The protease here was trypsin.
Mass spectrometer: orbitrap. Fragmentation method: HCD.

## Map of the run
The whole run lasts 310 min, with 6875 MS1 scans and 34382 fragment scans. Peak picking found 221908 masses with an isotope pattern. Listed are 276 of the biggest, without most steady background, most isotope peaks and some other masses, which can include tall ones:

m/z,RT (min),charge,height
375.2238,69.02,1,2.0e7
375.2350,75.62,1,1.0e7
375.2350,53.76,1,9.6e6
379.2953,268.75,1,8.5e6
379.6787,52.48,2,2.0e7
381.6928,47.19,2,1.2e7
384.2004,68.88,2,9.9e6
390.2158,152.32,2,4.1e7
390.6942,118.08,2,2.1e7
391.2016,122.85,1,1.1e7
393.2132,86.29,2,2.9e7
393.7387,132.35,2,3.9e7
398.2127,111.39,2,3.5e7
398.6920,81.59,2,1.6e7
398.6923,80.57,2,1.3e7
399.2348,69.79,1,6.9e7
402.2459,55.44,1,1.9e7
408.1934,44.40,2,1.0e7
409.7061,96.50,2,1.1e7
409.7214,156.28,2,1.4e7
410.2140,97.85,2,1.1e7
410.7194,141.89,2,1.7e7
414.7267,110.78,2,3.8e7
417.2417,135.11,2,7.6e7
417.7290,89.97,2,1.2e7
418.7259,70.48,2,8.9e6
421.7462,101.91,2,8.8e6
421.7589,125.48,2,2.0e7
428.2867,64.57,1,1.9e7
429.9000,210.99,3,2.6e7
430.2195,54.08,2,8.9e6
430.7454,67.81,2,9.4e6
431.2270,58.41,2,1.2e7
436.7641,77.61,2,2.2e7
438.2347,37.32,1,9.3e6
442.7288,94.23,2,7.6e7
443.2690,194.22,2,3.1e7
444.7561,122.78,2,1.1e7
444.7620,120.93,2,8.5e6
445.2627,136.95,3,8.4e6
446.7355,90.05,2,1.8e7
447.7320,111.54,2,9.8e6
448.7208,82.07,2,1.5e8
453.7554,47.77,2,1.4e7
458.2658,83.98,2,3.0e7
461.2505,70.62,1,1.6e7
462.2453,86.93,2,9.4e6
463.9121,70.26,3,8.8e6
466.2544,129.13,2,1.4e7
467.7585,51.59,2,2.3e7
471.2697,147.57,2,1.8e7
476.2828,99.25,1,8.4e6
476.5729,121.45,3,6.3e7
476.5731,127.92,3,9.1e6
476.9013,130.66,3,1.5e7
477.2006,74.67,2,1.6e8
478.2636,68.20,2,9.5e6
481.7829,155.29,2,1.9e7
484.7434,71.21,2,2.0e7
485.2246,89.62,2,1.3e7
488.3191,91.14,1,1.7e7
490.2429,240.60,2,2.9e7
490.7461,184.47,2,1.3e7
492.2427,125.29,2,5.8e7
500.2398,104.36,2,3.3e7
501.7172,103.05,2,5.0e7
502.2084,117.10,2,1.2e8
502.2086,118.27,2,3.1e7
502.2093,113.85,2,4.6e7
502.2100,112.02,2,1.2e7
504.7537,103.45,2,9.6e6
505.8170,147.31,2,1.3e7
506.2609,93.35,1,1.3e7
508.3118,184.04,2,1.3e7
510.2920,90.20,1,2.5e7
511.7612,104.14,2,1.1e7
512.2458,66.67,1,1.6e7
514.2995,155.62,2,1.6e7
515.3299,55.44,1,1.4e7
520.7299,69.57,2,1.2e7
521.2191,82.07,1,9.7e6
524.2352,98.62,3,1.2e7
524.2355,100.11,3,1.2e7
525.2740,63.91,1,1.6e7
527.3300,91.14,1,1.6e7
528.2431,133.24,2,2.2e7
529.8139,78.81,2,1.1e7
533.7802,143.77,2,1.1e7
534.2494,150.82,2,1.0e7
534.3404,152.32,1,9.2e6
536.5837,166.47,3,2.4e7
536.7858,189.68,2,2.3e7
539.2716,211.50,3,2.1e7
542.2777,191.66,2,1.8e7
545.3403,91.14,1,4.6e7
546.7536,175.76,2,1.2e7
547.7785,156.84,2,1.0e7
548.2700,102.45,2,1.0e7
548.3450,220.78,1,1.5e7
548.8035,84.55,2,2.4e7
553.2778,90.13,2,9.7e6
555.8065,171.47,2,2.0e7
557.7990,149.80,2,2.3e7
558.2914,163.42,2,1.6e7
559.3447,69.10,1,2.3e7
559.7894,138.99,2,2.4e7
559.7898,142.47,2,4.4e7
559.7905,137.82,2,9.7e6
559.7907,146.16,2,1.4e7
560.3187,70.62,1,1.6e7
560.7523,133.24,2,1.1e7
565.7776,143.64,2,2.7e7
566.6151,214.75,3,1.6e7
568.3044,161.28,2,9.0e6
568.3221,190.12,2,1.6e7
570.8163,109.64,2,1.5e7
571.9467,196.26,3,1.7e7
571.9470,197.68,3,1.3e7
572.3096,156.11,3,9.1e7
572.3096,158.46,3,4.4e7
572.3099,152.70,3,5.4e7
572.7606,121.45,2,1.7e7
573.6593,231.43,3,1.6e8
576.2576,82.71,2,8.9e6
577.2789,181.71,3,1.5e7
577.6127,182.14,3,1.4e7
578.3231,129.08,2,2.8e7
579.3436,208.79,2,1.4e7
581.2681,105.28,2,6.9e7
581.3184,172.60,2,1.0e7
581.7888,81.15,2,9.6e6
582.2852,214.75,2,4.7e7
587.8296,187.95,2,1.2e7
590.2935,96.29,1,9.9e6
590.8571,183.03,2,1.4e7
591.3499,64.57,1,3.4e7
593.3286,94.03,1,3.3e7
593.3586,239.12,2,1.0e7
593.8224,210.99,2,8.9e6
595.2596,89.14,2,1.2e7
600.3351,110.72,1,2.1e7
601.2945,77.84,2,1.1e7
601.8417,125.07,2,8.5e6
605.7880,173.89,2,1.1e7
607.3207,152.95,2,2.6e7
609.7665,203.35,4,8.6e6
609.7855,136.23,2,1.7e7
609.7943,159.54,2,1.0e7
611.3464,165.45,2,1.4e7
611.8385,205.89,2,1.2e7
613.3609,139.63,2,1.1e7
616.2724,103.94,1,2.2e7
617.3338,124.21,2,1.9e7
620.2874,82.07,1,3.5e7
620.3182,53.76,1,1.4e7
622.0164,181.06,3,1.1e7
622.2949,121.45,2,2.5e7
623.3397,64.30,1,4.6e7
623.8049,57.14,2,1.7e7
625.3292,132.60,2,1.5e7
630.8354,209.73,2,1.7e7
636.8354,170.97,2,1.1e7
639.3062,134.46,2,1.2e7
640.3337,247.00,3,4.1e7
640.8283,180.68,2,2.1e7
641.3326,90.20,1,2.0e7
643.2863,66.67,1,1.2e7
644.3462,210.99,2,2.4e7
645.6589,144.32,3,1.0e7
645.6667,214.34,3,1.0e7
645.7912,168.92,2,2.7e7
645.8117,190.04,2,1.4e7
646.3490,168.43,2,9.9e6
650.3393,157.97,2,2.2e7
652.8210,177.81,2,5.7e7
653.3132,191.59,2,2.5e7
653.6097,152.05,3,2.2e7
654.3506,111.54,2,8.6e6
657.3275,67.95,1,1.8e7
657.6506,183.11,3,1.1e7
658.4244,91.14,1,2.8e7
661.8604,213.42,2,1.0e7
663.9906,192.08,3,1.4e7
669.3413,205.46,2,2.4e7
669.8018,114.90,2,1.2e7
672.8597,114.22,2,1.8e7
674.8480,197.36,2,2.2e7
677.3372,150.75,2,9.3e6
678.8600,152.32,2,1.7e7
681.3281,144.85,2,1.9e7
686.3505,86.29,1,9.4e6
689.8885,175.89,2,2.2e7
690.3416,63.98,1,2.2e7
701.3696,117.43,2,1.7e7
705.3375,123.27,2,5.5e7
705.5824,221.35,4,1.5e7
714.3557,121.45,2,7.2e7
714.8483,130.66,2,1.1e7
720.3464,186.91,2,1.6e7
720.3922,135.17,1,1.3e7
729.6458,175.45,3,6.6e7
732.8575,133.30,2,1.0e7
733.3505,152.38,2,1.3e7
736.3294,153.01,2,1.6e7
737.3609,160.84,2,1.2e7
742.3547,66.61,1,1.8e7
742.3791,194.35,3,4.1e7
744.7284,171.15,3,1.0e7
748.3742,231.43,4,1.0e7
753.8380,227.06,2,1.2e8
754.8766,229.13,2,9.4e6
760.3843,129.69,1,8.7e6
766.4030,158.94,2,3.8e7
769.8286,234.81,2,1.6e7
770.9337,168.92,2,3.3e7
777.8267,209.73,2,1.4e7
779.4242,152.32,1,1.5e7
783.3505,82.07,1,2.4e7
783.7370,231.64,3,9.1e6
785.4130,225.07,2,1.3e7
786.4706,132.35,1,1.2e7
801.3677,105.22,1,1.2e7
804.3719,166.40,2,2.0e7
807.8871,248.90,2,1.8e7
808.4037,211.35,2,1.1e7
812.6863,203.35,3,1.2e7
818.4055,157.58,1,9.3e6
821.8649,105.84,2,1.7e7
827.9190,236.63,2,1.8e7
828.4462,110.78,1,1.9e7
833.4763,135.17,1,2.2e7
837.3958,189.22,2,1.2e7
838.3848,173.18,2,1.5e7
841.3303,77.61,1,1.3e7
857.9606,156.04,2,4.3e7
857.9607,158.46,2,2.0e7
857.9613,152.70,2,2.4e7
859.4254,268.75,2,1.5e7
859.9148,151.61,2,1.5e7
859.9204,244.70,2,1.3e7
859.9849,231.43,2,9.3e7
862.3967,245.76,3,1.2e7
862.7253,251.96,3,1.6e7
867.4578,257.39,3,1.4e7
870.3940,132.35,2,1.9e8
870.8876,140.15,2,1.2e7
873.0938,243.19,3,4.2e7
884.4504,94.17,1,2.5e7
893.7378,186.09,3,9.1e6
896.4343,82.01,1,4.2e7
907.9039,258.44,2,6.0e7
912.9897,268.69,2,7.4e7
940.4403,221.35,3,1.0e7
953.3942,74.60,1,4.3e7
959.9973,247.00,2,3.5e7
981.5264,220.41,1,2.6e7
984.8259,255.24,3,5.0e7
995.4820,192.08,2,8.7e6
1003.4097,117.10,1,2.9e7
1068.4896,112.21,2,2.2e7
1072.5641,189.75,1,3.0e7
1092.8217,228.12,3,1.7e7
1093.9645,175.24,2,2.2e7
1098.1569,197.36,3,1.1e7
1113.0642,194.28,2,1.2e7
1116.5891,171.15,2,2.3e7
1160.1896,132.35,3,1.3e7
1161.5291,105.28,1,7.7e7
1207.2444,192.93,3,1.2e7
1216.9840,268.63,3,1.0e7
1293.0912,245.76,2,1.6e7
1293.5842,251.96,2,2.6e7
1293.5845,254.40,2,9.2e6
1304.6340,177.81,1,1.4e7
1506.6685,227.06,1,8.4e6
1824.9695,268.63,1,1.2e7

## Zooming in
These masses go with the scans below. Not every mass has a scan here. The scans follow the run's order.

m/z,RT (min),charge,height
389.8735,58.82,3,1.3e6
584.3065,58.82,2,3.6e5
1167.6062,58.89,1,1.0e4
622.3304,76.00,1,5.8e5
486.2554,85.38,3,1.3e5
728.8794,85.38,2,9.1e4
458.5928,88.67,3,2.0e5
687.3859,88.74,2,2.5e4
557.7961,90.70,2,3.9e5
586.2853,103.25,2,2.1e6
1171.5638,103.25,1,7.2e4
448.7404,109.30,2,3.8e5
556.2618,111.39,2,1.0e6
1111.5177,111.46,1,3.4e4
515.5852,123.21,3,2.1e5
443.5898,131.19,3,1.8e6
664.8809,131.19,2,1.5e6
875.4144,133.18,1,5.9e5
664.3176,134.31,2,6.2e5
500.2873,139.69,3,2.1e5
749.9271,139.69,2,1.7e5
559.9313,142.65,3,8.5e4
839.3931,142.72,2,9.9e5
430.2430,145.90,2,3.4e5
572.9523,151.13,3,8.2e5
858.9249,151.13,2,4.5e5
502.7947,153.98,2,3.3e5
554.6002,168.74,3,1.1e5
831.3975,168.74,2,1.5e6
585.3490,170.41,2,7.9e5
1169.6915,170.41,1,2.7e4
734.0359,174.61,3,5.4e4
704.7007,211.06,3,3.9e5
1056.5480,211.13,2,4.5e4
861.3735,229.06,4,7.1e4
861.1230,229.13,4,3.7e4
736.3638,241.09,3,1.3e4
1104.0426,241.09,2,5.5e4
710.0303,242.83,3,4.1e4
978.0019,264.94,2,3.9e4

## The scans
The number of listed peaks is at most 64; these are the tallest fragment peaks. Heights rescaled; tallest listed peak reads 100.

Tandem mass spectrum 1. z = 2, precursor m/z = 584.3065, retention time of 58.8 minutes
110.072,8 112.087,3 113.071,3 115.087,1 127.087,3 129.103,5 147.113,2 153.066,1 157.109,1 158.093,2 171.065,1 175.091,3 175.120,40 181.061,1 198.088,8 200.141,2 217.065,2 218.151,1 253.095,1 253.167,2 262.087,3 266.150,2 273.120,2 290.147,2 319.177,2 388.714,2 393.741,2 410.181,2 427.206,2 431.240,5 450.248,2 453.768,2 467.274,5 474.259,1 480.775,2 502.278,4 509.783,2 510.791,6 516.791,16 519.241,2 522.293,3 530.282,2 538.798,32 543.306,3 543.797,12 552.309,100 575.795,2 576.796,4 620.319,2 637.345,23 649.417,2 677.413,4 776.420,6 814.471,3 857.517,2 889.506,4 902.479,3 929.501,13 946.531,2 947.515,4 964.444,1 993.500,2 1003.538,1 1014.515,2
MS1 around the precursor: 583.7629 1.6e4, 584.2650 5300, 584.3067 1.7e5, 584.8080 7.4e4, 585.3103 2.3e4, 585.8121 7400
Candidate: M[+15.9949]NIRPLHDR
Probability correct: 0.99
Also possible: nothing close
Peaks accounted for:
175.120,y1
290.147,y2
427.206,y3
637.345,y5
319.177,y5(2+)
453.768,y7(2+)
510.791,y8(2+)
262.087,b2
993.500,b8
157.109,y1-H2O
158.093,y1-NH3
273.120,y2-NH3
410.181,y3-NH3
620.319,y5-NH3
776.420,y6-NH3
388.714,y6-NH3(2+)
889.506,y7-NH3
502.278,y8-NH3(2+)
198.088,b2-CH4SO
467.274,b4-CH4SO
677.413,b6-CH4SO
814.471,b7-CH4SO
929.501,b8-CH4SO
552.309,precursor-CH4SO(2+)
575.795,precursor-NH3(2+)
110.072,Imm-H
112.087,Imm-R-NH3

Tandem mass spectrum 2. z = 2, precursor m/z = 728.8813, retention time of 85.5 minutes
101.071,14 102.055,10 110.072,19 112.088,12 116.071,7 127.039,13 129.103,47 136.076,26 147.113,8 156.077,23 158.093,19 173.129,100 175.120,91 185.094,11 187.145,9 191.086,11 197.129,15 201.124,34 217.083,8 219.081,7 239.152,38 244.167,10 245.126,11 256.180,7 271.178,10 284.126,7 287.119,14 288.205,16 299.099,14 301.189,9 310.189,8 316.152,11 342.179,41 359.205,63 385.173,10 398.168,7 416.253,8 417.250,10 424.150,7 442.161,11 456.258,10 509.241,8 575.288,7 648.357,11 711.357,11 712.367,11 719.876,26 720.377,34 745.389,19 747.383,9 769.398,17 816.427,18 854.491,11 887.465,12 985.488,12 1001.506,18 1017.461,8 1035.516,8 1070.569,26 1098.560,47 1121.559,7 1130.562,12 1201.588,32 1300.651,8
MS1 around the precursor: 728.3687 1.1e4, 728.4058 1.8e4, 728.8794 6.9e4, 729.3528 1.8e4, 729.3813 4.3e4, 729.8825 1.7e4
Candidate: VRAENAAGISEPSR
Probability correct: 0.99
Also possible: nothing close
Peaks accounted for:
175.120,y1
359.205,y3
575.288,y5
745.389,y7
816.427,y8
887.465,y9
1001.506,y10
1130.562,y11
1201.588,y12
256.180,b2
456.258,b4
769.398,b8
1098.560,b11
158.093,y1-NH3
245.126,y2-NH3
342.179,y3-NH3
239.152,b2-NH3
310.189,b3-NH3
1070.569,a11
719.876,precursor-H2O(2+)
720.377,precursor-NH3(2+)
173.129,int IS-CO
185.094,int PS
201.124,int IS
217.083,int SE
102.055,Imm-E
112.088,Imm-R-NH3

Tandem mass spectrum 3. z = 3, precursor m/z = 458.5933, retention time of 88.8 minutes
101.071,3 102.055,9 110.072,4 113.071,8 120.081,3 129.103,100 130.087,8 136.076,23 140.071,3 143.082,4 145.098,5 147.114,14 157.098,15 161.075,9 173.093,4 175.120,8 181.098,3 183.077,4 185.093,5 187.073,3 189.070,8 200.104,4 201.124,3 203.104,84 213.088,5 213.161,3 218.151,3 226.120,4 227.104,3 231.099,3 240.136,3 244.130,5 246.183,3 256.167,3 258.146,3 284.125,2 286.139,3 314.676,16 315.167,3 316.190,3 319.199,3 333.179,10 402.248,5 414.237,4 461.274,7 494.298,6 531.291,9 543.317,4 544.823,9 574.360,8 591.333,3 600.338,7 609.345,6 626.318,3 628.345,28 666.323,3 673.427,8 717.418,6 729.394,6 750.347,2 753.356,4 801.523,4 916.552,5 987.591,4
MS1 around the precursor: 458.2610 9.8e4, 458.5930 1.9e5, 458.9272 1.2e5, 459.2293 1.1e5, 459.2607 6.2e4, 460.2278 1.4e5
Candidate: GVETADKVLKGEK
Probability correct: 0.99
Also possible: nothing close
Peaks accounted for:
147.114,y1
333.179,y3
461.274,y4
574.360,y5
673.427,y6
801.523,y7
916.552,y8
987.591,y9
494.298,y9(2+)
544.823,y10(2+)
609.345,y11(2+)
157.098,b2
286.139,b3
130.087,y1-NH3
315.167,y3-H2O
600.338,y11-H2O(2+)
129.103,a2
258.146,a3
414.237,int ADKV
102.055,Imm-E

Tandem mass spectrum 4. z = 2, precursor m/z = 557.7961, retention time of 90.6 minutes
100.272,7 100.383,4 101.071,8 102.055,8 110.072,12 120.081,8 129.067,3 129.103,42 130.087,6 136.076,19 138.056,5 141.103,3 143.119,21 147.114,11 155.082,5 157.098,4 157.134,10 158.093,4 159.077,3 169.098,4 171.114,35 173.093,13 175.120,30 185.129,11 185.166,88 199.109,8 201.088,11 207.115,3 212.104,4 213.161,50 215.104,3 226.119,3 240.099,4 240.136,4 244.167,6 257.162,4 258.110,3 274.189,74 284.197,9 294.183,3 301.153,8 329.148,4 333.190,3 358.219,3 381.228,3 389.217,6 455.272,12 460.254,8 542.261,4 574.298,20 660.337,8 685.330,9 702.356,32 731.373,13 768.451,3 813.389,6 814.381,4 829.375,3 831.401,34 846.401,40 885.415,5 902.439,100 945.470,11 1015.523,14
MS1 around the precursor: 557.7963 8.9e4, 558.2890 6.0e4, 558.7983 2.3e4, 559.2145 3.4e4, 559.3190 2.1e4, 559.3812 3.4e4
Candidate: VLAEQNADVR
Probability correct: 0.99
Also possible: nothing close
Peaks accounted for:
175.120,y1
274.189,y2
389.217,y3
460.254,y4
574.298,y5
702.356,y6
831.401,y7
902.439,y8
1015.523,y9
213.161,b2
284.197,b3
158.093,y1-NH3
257.162,y2-NH3
685.330,y6-NH3
813.389,y7-H2O
814.381,y7-NH3
885.415,y8-NH3
185.166,a2
157.134,int LA-CO
173.093,int AE-CO
185.129,int LA
201.088,int AE
215.104,int DV
240.099,int EQ-H2O
258.110,int EQ
329.148,int AEQ
101.071,Imm-Q
102.055,Imm-E

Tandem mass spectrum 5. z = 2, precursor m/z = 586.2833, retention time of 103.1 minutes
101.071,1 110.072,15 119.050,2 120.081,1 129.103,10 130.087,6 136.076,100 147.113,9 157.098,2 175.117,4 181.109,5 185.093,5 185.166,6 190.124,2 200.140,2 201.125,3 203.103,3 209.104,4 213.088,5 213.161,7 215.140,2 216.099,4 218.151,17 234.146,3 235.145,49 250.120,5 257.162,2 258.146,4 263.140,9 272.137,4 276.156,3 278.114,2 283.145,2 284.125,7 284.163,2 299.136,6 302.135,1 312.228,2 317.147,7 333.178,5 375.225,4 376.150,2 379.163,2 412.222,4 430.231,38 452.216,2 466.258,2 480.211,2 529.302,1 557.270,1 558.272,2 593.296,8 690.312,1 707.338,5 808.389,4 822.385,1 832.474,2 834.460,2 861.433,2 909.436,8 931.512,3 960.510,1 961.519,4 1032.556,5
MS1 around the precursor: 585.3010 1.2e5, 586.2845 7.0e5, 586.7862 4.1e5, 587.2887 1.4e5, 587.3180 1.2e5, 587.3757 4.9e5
Candidate: YVTTNYPDAK
Probability correct: 0.99
Also possible: nothing close
Peaks accounted for:
147.113,y1
218.151,y2
333.178,y3
430.231,y4
593.296,y5
707.338,y6
808.389,y7
909.436,y8
263.140,b2
129.103,y1-H2O
130.087,y1-NH3
200.140,y2-H2O
201.125,y2-NH3
412.222,y4-H2O
690.312,y6-NH3
235.145,a2
185.093,int PD-CO
203.103,int TT
213.088,int PD
216.099,int TN
250.120,int NY-CO
278.114,int NY
284.125,int PDA
299.136,int TTN-H2O
317.147,int TTN
376.150,int YPD
379.163,int TNY
480.211,int TTNY
136.076,Imm-Y

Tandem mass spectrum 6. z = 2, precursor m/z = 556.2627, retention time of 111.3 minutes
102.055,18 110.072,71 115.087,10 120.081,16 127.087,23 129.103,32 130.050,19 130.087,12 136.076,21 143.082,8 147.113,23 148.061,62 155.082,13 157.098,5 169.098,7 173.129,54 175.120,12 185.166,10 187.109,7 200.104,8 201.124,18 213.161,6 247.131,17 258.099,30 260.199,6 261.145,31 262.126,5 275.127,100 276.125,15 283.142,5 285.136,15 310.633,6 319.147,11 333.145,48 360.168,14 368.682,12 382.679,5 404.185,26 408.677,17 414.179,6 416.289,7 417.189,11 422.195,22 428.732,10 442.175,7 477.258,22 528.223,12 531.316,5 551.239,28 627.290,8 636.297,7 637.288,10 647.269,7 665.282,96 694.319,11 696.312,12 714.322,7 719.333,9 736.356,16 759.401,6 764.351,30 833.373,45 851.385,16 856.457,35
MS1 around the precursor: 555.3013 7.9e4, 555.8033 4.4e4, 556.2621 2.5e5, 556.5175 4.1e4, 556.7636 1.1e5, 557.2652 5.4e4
Candidate: HHFENVSIE
Probability correct: 0.99
Also possible: nothing close
Peaks accounted for:
148.061,y1
261.145,y2
275.127,b2
422.195,b3
551.239,b4
276.125,b4(2+)
665.282,b5
333.145,b5(2+)
764.351,b6
382.679,b6(2+)
851.385,b7
130.050,y1-H2O
404.185,b3-H2O
647.269,b5-H2O
833.373,b7-H2O
417.189,b7-H2O(2+)
247.131,a2
637.288,a5
736.356,a6
169.098,int VS-H2O
173.129,int SI-CO
187.109,int VS
201.124,int SI
285.136,int HF
414.179,int HFE
528.223,int HFEN
102.055,Imm-E
110.072,Imm-H
120.081,Imm-F

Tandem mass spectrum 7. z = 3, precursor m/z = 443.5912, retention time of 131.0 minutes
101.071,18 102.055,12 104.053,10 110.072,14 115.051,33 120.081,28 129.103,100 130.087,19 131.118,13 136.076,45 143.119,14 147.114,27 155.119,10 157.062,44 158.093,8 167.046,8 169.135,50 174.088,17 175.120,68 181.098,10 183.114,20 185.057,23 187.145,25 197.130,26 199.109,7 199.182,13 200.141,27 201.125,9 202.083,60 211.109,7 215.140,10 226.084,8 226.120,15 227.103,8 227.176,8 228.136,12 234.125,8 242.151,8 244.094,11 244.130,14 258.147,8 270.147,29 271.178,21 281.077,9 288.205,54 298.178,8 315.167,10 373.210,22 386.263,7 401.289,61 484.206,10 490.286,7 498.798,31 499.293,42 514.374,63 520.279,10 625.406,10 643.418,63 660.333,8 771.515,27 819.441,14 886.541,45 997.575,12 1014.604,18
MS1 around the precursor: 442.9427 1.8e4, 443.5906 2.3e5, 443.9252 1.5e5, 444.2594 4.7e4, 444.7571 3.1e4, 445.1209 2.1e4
Candidate: SNIQDKELILR
Probability correct: 0.99
Also possible: nothing close
Peaks accounted for:
175.120,y1
288.205,y2
401.289,y3
514.374,y4
643.418,y5
771.515,y6
386.263,y6(2+)
886.541,y7
1014.604,y8
202.083,b2
315.167,b3
158.093,y1-NH3
271.178,y2-NH3
625.406,y5-H2O
997.575,y8-NH3
498.798,y8-H2O(2+)
499.293,y8-NH3(2+)
185.057,b2-NH3
174.088,a2
199.182,int LI-CO
200.141,int NI-CO
227.176,int LI
228.136,int NI
242.151,int IQ
244.094,int QD
244.130,int DK
258.147,int KE
101.071,Imm-Q
102.055,Imm-E

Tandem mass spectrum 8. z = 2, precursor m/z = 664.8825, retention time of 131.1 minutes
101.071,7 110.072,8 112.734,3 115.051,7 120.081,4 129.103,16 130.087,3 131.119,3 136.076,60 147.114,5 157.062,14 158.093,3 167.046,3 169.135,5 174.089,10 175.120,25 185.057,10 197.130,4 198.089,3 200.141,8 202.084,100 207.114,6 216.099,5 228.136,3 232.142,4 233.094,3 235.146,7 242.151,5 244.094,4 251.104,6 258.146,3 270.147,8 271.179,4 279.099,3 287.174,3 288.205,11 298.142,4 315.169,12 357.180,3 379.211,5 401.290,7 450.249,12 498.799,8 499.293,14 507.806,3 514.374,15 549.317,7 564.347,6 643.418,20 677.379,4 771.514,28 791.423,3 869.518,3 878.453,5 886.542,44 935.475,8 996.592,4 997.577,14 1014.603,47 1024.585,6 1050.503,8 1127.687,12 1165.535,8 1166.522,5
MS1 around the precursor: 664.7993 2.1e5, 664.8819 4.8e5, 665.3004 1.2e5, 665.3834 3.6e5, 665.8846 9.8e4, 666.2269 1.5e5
Same neutral mass as scan 7, at another charge and at about the same time. Recurring here: that scan's y1, y2, y3, y4, y5, y6, y7 and y8.
Candidate: SNIQDKELILR
Probability correct: 0.99
Also possible: nothing close
Peaks accounted for:
175.120,y1
288.205,y2
401.290,y3
514.374,y4
643.418,y5
771.514,y6
886.542,y7
1014.603,y8
507.806,y8(2+)
1127.687,y9
564.347,y9(2+)
202.084,b2
315.169,b3
158.093,y1-NH3
271.179,y2-NH3
869.518,y7-NH3
996.592,y8-H2O
997.577,y8-NH3
498.799,y8-H2O(2+)
499.293,y8-NH3(2+)
185.057,b2-NH3
298.142,b3-NH3
174.089,a2
287.174,a3
200.141,int NI-CO
216.099,int QD-CO
228.136,int NI
242.151,int IQ
244.094,int QD
258.146,int KE
357.180,int IQD
101.071,Imm-Q

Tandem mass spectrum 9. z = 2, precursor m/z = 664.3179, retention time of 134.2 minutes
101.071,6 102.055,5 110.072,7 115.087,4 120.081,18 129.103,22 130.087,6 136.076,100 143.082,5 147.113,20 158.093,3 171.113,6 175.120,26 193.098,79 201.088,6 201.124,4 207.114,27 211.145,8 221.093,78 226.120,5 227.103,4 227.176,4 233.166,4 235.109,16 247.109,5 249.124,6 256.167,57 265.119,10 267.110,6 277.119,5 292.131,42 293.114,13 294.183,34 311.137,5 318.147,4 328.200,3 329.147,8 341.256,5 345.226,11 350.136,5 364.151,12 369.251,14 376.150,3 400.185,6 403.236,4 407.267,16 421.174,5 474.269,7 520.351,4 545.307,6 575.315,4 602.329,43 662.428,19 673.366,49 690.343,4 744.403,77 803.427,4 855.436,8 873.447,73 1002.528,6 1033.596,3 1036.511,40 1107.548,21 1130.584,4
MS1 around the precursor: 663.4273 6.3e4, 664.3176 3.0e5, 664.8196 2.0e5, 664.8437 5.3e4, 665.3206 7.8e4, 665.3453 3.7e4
Candidate: unidentified
Part of the spectrum fits: TPQQALDTAVER (2+, m/z 664.85): y1 175.120, y4 474.269, y5 575.315, y6 690.343, y7 803.427, y9 1002.528, y10 1130.584

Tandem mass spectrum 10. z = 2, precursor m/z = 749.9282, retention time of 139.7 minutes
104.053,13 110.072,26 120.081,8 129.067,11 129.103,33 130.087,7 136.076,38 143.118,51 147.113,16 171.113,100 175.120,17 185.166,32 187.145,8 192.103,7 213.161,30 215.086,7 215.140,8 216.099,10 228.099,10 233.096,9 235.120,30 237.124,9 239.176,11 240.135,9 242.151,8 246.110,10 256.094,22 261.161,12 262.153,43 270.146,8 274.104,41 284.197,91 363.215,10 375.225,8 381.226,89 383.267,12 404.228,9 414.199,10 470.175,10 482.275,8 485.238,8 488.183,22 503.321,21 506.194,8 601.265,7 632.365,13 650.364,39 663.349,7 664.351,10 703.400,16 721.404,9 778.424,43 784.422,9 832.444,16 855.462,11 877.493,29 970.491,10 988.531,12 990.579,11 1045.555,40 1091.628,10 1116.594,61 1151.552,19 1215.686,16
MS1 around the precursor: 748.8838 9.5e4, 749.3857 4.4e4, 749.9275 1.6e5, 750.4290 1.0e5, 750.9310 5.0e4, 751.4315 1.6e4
Candidate: AVLVAGGVEAEKLDK
Probability correct: 0.99
Also possible: nothing close
Peaks accounted for:
147.113,y1
375.225,y3
503.321,y4
632.365,y5
703.400,y6
832.444,y7
988.531,y9
1045.555,y10
1116.594,y11
171.113,b2
284.197,b3
383.267,b4
129.103,y1-H2O
130.087,y1-NH3
143.118,a2
Looks chimeric with: DGTMTLVGAPATPHK (2+, m/z 748.38): b3 274.104, y3 381.226, y4 482.275, b5 506.194, y6 650.364, y7 721.404, y8 778.424, y9 877.493, y10 990.579, y11 1091.628

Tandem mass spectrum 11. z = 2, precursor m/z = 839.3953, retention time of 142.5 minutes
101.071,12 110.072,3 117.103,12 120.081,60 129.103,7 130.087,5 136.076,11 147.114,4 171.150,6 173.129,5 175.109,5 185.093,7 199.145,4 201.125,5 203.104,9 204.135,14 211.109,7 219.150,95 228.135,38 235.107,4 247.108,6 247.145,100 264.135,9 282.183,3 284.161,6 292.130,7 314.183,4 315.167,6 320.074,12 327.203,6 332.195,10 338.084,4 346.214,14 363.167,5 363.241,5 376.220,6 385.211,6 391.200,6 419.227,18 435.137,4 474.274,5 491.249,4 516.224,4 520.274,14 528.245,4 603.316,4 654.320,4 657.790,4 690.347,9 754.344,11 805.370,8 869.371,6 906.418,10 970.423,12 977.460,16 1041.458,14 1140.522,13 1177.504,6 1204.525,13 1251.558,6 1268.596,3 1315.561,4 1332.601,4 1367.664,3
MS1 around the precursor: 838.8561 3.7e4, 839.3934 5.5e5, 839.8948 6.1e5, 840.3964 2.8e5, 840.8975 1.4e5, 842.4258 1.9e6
Candidate: FVVQYATDSM[+15.9949]TSQGK
Probability correct: 0.99
Also possible: nothing close
Peaks accounted for:
147.114,y1
204.135,y2
332.195,y3
419.227,y4
520.274,y5
754.344,y7
869.371,y8
970.423,y9
1041.458,y10
1204.525,y11
247.145,b2
346.214,b3
474.274,b4
129.103,y1-H2O
130.087,y1-NH3
314.183,y3-H2O
315.167,y3-NH3
603.316,y6-CH4SO
690.347,y7-CH4SO
805.370,y8-CH4SO
906.418,y9-CH4SO
977.460,y10-CH4SO
1140.522,y11-CH4SO
1315.561,y12-NH3
657.790,y12-H2O(2+)
219.150,a2
171.150,int VV-CO
199.145,int VV
228.135,int VQ
235.107,int YA
264.135,int QY-CO
292.130,int QY
327.203,int VVQ
363.167,int QYA
391.200,int VQY
101.071,Imm-Q
120.081,Imm-F
136.076,Imm-Y

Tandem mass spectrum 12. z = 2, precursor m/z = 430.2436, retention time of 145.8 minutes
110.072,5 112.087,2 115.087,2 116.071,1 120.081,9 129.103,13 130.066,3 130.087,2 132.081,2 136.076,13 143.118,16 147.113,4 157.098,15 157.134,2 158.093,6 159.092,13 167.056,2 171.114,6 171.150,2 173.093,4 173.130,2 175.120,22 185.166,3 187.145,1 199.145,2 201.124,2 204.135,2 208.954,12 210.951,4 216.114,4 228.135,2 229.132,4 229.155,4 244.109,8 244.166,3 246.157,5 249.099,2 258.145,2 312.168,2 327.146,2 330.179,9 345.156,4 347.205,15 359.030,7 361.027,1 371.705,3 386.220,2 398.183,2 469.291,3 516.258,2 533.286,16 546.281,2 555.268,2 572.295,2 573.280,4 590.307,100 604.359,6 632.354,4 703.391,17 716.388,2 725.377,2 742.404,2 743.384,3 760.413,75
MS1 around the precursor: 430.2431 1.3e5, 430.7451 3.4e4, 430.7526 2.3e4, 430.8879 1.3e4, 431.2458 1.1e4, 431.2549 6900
Candidate: VGIGWTAR
Probability correct: 0.99
Also possible: nothing close
Peaks accounted for:
175.120,y1
246.157,y2
347.205,y3
533.286,y4
590.307,y5
703.391,y6
760.413,y7
157.098,b2
158.093,y1-NH3
229.132,y2-NH3
330.179,y3-NH3
516.258,y4-NH3
572.295,y5-H2O
573.280,y5-NH3
742.404,y7-H2O
743.384,y7-NH3
371.705,y7-H2O(2+)
129.103,a2
143.118,int GI-CO
171.114,int GI
173.093,int TA
216.114,int GW-CO
228.135,int GIG
244.109,int GW
327.146,int GWT-H2O
345.156,int GWT
112.087,Imm-R-NH3
159.092,Imm-W

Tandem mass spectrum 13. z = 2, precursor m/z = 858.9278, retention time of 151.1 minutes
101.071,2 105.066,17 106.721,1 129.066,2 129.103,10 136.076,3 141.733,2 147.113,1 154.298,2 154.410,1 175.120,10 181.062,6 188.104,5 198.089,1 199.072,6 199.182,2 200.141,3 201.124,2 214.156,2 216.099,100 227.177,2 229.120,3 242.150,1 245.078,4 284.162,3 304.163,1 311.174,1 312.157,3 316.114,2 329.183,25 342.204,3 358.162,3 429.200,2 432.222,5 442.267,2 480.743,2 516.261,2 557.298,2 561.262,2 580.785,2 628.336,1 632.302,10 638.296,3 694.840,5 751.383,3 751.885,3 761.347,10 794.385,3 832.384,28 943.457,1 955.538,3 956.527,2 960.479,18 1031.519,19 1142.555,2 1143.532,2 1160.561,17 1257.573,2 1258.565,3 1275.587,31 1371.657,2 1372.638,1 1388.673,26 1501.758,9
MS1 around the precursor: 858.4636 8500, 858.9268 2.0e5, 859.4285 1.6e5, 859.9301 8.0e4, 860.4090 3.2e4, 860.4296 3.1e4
Candidate: SQILDEAKAEAEQER
Probability correct: 0.99
Also possible: nothing close
Peaks accounted for:
175.120,y1
304.163,y2
432.222,y3
561.262,y4
632.302,y5
761.347,y6
832.384,y7
960.479,y8
480.743,y8(2+)
1031.519,y9
516.261,y9(2+)
1160.561,y10
580.785,y10(2+)
1275.587,y11
638.296,y11(2+)
1388.673,y12
694.840,y12(2+)
1501.758,y13
751.383,y13(2+)
216.099,b2
329.183,b3
442.267,b4
557.298,b5
943.457,y8-NH3
1142.555,y10-H2O
1143.532,y10-NH3
1257.573,y11-H2O
1258.565,y11-NH3
1371.657,y12-NH3
198.089,b2-H2O
199.072,b2-NH3
311.174,b3-H2O
312.157,b3-NH3
188.104,a2
199.182,int IL-CO
200.141,int AK
201.124,int LD-CO
214.156,int QI-CO
227.177,int IL
229.120,int LD
242.150,int QI
245.078,int DE
316.114,int DEA
342.204,int ILD
358.162,int LDE
429.200,int LDEA
101.071,Imm-Q
751.885,y13(2+) iso1

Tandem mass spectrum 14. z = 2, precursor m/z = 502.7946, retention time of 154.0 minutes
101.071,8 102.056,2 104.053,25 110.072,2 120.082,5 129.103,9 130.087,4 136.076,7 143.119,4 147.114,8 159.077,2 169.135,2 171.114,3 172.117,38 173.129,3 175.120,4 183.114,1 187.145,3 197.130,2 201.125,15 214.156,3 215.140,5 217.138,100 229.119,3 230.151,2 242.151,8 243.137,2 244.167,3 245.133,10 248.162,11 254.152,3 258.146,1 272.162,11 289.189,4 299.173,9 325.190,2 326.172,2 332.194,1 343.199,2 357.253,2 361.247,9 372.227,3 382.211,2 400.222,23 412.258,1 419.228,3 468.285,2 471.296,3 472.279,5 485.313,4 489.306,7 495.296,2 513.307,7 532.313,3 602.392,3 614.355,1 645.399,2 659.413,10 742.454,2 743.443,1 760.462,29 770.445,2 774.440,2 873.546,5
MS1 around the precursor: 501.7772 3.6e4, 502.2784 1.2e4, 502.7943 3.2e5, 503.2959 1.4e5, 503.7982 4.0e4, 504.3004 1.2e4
Candidate: MITGIQITK
Probability correct: 0.99
Also possible: nothing close
Peaks accounted for:
147.114,y1
248.162,y2
361.247,y3
489.306,y4
602.392,y5
659.413,y6
760.462,y7
873.546,y8
245.133,b2
129.103,y1-H2O
130.087,y1-NH3
230.151,y2-H2O
471.296,y4-H2O
472.279,y4-NH3
742.454,y7-H2O
217.138,a2
143.119,int GI-CO
159.077,int TG
171.114,int GI
187.145,int IT-CO
197.130,int IT-H2O
214.156,int IQ-CO
215.140,int IT
242.151,int IQ
254.152,int ITG-H2O
272.162,int ITG
299.173,int GIQ
325.190,int QIT-H2O
343.199,int QIT
400.222,int TGIQ
412.258,int GIQI
101.071,Imm-Q
104.053,Imm-M

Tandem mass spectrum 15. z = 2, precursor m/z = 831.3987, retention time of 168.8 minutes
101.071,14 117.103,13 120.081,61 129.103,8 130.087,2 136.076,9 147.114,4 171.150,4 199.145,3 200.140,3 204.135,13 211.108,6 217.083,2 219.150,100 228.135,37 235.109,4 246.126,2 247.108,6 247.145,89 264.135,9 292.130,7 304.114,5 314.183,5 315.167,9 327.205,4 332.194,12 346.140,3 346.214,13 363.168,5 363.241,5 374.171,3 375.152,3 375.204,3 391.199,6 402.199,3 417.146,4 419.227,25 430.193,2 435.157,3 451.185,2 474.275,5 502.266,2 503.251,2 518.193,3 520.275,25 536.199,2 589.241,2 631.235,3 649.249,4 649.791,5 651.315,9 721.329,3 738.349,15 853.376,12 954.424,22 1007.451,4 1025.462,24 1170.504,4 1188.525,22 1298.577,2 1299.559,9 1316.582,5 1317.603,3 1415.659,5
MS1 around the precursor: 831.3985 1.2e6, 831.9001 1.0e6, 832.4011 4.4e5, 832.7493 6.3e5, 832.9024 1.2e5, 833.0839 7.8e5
Against scan 11, the neutral mass is about 15.99 Da lighter. Recurring here: that scan's b2, b3, b4, y1, y2, y3, y4 and y5. Shifted by that mass: that scan's y7 to 738.349, y8 to 853.376, y9 to 954.424, y10 to 1025.462, y11 to 1188.525.
Candidate: FVVQYATDSMTSQGK
Probability correct: 0.99
Also possible: nothing close
Peaks accounted for:
147.114,y1
204.135,y2
332.194,y3
419.227,y4
520.275,y5
651.315,y6
738.349,y7
853.376,y8
954.424,y9
1025.462,y10
1188.525,y11
1316.582,y12
1415.659,y13
247.145,b2
346.214,b3
474.275,b4
129.103,y1-H2O
130.087,y1-NH3
314.183,y3-H2O
315.167,y3-NH3
402.199,y4-NH3
502.266,y5-H2O
503.251,y5-NH3
721.329,y7-NH3
1007.451,y10-H2O
1170.504,y11-H2O
1298.577,y12-H2O
1299.559,y12-NH3
649.791,y12-H2O(2+)
219.150,a2
171.150,int VV-CO
199.145,int VV
200.140,int VQ-CO
217.083,int TD
228.135,int VQ
235.109,int YA
264.135,int QY-CO
292.130,int QY
304.114,int TDS
327.205,int VVQ
363.168,int QYA
374.171,int TSQG
375.152,int ATDS
391.199,int VQY
435.157,int TDSM
451.185,int YATD
101.071,Imm-Q
120.081,Imm-F
136.076,Imm-Y

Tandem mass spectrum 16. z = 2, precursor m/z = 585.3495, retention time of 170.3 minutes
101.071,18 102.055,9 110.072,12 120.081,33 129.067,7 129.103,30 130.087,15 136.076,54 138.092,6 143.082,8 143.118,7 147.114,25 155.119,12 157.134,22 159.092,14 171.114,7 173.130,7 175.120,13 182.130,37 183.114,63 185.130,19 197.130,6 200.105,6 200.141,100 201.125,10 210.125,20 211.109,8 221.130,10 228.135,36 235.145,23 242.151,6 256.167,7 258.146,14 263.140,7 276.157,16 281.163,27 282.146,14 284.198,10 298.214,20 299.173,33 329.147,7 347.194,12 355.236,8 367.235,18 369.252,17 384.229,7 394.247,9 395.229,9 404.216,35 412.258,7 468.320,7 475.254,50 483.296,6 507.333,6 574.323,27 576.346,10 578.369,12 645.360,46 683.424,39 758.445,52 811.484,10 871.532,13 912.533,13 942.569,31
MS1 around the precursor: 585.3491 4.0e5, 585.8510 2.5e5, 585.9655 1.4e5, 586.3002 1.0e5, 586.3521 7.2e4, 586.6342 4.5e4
Candidate: QVAILAVAGAEK
Probability correct: 0.99
Also possible: nothing close
Peaks accounted for:
147.114,y1
276.157,y2
347.194,y3
404.216,y4
475.254,y5
574.323,y6
645.360,y7
758.445,y8
871.532,y9
942.569,y10
228.135,b2
299.173,b3
412.258,b4
129.103,y1-H2O
130.087,y1-NH3
258.146,y2-H2O
210.125,b2-H2O
211.109,b2-NH3
281.163,b3-H2O
282.146,b3-NH3
394.247,b4-H2O
395.229,b4-NH3
507.333,b5-H2O
578.369,b6-H2O
101.071,a1
200.141,a2
576.346,precursor-H2O(2+)
129.067,int AG
143.118,int VA-CO
157.134,int AI-CO
171.114,int VA
185.130,int AI
200.105,int AGA
242.151,int AVA
284.198,int VAI
298.214,int AIL
329.147,int AGAE
355.236,int LAVA
369.252,int AILA
102.055,Imm-E

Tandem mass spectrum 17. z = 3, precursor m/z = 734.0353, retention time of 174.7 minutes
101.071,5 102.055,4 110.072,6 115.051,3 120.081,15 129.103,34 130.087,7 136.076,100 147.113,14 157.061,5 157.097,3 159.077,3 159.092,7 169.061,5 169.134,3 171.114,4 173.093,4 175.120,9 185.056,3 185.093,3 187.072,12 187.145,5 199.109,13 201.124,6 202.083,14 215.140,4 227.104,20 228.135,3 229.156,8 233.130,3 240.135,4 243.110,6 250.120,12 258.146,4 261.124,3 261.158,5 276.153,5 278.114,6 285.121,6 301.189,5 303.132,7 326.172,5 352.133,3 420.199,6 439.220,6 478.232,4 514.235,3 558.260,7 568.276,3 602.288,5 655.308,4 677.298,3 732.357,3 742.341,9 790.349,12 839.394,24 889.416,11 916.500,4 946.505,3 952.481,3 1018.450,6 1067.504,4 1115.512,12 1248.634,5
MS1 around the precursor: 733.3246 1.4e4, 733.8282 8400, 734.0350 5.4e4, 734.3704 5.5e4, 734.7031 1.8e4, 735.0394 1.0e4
Candidate: SNTLNQTFKVDIPSSSGYNK
Probability correct: 0.99
Also possible: nothing close
Peaks accounted for:
147.113,y1
261.158,y2
568.276,y5
655.308,y6
742.341,y7
839.394,y8
420.199,y8(2+)
952.481,y9
1067.504,y10
202.083,b2
303.132,b3
1248.634,b11
129.103,y1-H2O
130.087,y1-NH3
185.056,b2-NH3
285.121,b3-H2O
889.416,b8-NH3
157.097,int PS-CO
185.093,int PS
187.145,int TL-CO
215.140,int TL
228.135,int LN
243.110,int NQ
250.120,int YN-CO
278.114,int YN
326.172,int DIP
101.071,Imm-Q
120.081,Imm-F
136.076,Imm-Y

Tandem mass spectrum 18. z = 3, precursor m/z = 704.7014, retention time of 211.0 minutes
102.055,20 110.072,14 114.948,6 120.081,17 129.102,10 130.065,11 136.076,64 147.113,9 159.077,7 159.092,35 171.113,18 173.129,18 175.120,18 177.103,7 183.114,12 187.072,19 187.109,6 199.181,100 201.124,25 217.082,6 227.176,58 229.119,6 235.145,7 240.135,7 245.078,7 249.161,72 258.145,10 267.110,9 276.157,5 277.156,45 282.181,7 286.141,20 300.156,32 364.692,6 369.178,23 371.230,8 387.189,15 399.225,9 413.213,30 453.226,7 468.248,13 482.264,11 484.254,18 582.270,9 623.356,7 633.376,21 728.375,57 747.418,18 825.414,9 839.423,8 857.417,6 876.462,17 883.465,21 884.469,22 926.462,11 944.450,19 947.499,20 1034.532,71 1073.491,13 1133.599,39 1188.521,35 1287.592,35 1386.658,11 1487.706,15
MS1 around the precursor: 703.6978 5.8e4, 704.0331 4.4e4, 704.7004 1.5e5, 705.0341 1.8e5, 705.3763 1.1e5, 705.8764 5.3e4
Candidate: ILIGEVTVVDESEPFAHEK
Probability correct: 0.99
Also possible: nothing close
Peaks accounted for:
147.113,y1
276.157,y2
413.213,y3
484.254,y4
728.375,y6
364.692,y6(2+)
857.417,y7
944.450,y8
1073.491,y9
1188.521,y10
1287.592,y11
1386.658,y12
1487.706,y13
227.176,b2
129.102,y1-H2O
258.145,y2-H2O
199.181,a2
286.141,int GEV
300.156,int IGE
387.189,int GEVT
399.225,int IGEV
453.226,int PFAH
582.270,int PFAHE
102.055,Imm-E
110.072,Imm-H
120.081,Imm-F

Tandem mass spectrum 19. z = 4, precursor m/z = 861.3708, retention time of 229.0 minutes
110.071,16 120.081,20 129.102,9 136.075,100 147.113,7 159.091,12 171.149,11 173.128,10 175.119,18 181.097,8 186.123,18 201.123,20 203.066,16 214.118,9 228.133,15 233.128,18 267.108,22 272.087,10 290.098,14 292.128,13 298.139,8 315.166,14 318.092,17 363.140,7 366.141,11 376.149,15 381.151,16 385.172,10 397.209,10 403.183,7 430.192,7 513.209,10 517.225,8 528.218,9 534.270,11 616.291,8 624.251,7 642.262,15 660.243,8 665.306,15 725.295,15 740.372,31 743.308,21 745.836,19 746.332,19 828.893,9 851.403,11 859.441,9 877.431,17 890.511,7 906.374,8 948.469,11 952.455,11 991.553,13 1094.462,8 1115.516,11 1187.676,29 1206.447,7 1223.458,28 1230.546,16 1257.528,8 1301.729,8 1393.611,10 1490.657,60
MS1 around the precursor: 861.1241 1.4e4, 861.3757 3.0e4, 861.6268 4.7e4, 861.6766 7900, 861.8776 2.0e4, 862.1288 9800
Candidate: EHNFNTYSDDISDSLN[+0.9840]VPYDYTSVMHYSK
Probability correct: 0.65
Also possible: EHNFNTYSDDISDSLNVPYDYTSVMHYSK as its M+1 isotope 0.25
Peaks accounted for under the best match:
147.113,y1
397.209,y3
534.270,y4
665.306,y5
851.403,y7
952.455,y8
1115.516,y9
1230.546,y10
1393.611,y11
1490.657,y12
745.836,y12(2+)
267.108,b2
381.151,b3
528.218,b4
642.262,b5
743.308,b6
906.374,b7
1223.458,b10
129.102,y1-H2O
363.140,b3-H2O
624.251,b5-H2O
725.295,b6-H2O
173.128,int IS-CO
201.123,int IS
203.066,int SD
272.087,int SDS-H2O
290.098,int SDS
318.092,int SDD
376.149,int PYD
403.183,int ISDS
110.071,Imm-H
120.081,Imm-F
136.075,Imm-Y
746.332,y12(2+) iso1

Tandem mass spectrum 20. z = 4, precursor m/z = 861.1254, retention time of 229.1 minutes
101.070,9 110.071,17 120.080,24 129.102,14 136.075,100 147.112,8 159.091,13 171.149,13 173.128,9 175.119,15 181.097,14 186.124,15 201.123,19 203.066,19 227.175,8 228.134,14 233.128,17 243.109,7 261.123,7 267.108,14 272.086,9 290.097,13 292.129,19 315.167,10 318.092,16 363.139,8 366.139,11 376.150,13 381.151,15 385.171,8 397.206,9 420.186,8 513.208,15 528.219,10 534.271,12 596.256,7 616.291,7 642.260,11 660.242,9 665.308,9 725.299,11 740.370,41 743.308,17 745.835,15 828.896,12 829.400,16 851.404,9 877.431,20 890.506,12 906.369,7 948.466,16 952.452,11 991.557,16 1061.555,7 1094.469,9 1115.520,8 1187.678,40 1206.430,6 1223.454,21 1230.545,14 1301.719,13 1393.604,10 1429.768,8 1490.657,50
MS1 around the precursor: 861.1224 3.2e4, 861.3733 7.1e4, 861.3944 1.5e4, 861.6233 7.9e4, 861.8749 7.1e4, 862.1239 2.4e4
Candidate: EHNFNTYSDDISDSLNVPYDYTSVMHYSK
Probability correct: 0.99
Also possible: nothing close
Peaks accounted for:
147.112,y1
397.206,y3
665.308,y5
851.404,y7
952.452,y8
1115.520,y9
1230.545,y10
1393.604,y11
1490.657,y12
745.835,y12(2+)
267.108,b2
381.151,b3
528.219,b4
642.260,b5
743.308,b6
906.369,b7
1223.454,b10
129.102,y1-H2O
363.139,b3-H2O
725.299,b6-H2O
1206.430,b10-NH3
173.128,int IS-CO
201.123,int IS
203.066,int SD
228.134,int LN
233.128,int PY-CO
261.123,int PY
272.086,int SDS-H2O
290.097,int SDS
315.167,int SLN
318.092,int SDD
376.150,int PYD
110.071,Imm-H
120.080,Imm-F
136.075,Imm-Y

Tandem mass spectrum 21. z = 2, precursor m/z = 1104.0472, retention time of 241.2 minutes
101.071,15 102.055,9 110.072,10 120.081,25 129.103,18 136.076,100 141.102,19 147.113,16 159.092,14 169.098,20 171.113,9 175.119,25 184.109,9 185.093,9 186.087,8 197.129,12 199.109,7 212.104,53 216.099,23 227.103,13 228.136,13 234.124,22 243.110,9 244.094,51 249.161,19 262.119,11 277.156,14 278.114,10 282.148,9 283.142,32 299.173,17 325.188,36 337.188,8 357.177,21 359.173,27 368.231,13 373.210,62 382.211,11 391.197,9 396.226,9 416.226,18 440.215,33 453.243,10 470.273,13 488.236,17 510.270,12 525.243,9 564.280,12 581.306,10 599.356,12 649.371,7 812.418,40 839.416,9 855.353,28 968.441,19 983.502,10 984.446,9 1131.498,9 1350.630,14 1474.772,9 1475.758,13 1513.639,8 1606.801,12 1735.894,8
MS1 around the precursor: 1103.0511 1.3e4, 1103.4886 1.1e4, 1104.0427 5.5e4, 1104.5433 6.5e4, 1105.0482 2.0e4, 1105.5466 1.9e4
Candidate: APNLGQLYGFYGNPNLDPEK
Probability correct: 0.99
Also possible: nothing close
Peaks accounted for:
147.113,y1
373.210,y3
488.236,y4
812.418,y7
1350.630,y12
169.098,b2
283.142,b3
396.226,b4
453.243,b5
581.306,b6
129.103,y1-H2O
564.280,b6-NH3
141.102,a2
368.231,a4
299.173,int LGQ
325.188,int PNL
382.211,int PNLG
440.215,int PNLD
510.270,int PNLGQ
101.071,Imm-Q
102.055,Imm-E
120.081,Imm-F
136.076,Imm-Y

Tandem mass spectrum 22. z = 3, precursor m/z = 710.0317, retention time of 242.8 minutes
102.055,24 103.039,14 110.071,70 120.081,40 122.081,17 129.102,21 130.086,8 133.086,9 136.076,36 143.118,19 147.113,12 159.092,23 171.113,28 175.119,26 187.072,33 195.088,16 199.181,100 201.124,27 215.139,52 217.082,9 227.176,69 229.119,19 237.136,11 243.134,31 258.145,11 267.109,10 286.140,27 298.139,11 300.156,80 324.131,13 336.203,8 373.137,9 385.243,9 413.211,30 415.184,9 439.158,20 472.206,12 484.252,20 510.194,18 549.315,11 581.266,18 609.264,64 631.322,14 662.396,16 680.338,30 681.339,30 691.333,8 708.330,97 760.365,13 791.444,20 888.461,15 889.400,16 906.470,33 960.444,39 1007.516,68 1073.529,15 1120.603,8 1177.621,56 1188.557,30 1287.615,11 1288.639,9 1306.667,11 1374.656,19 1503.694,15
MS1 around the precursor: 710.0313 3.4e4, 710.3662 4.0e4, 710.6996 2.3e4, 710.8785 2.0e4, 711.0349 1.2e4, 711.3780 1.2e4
Candidate: ILIGEVTVVDESEP[+15.9949]FAHEK
Probability correct: 0.35
Also possible: something unlisted 0.65
Peaks accounted for:
147.113,y1
413.211,y3
484.252,y4
631.322,y5
960.444,y8
1503.694,y13
227.176,b2
129.102,y1-H2O
130.086,y1-NH3
258.145,y2-H2O
199.181,a2
286.140,int GEV
300.156,int IGE
102.055,Imm-E
110.071,Imm-H
120.081,Imm-F

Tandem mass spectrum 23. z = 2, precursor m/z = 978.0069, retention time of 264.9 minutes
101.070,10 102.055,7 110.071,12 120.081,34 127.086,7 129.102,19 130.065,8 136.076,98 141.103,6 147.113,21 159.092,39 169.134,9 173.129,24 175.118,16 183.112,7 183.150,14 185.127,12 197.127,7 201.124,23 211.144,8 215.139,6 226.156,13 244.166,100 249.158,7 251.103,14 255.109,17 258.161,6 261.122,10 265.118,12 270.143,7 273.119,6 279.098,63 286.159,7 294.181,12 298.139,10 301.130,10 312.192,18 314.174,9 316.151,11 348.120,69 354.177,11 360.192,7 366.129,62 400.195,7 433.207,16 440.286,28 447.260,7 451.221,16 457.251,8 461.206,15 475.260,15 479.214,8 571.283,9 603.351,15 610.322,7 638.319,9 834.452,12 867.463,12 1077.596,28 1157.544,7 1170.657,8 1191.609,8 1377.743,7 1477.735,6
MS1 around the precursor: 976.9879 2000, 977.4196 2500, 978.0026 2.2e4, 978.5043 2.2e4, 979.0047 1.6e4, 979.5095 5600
Candidate: YDSIVWNPITYYPVPK
Probability correct: 0.99
Also possible: nothing close
Peaks accounted for:
147.113,y1
244.166,y2
440.286,y4
603.351,y5
867.463,y7
1077.596,y9
279.098,b2
366.129,b3
479.214,b4
129.102,y1-H2O
226.156,y2-H2O
348.120,b3-H2O
461.206,b4-H2O
251.103,a2
451.221,a4
169.134,int PV-CO
173.129,int SI-CO
183.112,int SI-H2O
183.150,int PI-CO
197.127,int PV
201.124,int SI
211.144,int PI
215.139,int IT
261.122,int YP
265.118,int TY
294.181,int PVP
298.139,int DSI-H2O
301.130,int WN
312.192,int PIT
316.151,int DSI
360.192,int YPV
400.195,int VWN
638.319,int PITYY
136.076,Imm-Y
159.092,Imm-W

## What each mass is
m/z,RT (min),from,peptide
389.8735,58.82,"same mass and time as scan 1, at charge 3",M[+15.9949]NIRPLHDR
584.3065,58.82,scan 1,M[+15.9949]NIRPLHDR
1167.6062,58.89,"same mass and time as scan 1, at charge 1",M[+15.9949]NIRPLHDR
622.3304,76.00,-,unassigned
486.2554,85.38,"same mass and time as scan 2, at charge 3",VRAENAAGISEPSR
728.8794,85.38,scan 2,VRAENAAGISEPSR
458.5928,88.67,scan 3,GVETADKVLKGEK
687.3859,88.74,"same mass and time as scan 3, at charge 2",GVETADKVLKGEK
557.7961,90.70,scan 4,VLAEQNADVR
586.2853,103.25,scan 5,YVTTNYPDAK
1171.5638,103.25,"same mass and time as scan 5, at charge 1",YVTTNYPDAK
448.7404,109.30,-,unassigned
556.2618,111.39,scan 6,HHFENVSIE
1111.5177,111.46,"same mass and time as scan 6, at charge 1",HHFENVSIE
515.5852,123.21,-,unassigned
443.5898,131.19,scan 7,SNIQDKELILR
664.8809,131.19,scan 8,SNIQDKELILR
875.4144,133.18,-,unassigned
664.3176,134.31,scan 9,unassigned
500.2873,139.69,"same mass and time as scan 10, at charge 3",AVLVAGGVEAEKLDK
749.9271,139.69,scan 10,AVLVAGGVEAEKLDK
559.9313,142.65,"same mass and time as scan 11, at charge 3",FVVQYATDSM[+15.9949]TSQGK
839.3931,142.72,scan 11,FVVQYATDSM[+15.9949]TSQGK
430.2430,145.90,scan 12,VGIGWTAR
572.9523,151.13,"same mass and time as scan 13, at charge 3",SQILDEAKAEAEQER
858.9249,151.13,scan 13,SQILDEAKAEAEQER
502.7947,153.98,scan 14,MITGIQITK
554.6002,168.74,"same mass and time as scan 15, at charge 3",FVVQYATDSMTSQGK
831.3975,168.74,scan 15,FVVQYATDSMTSQGK
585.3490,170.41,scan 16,QVAILAVAGAEK
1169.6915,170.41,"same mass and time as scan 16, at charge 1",QVAILAVAGAEK
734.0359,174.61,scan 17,SNTLNQTFKVDIPSSSGYNK
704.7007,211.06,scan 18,ILIGEVTVVDESEPFAHEK
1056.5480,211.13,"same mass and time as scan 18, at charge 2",ILIGEVTVVDESEPFAHEK
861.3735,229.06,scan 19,EHNFNTYSDDISDSLN[+0.9840]VPYDYTSVMHYSK (uncertain)
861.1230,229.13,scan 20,EHNFNTYSDDISDSLNVPYDYTSVMHYSK
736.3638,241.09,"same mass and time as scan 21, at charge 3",APNLGQLYGFYGNPNLDPEK
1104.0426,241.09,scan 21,APNLGQLYGFYGNPNLDPEK
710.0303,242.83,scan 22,ILIGEVTVVDESEP[+15.9949]FAHEK (only a guess)
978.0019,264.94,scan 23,YDSIVWNPITYYPVPK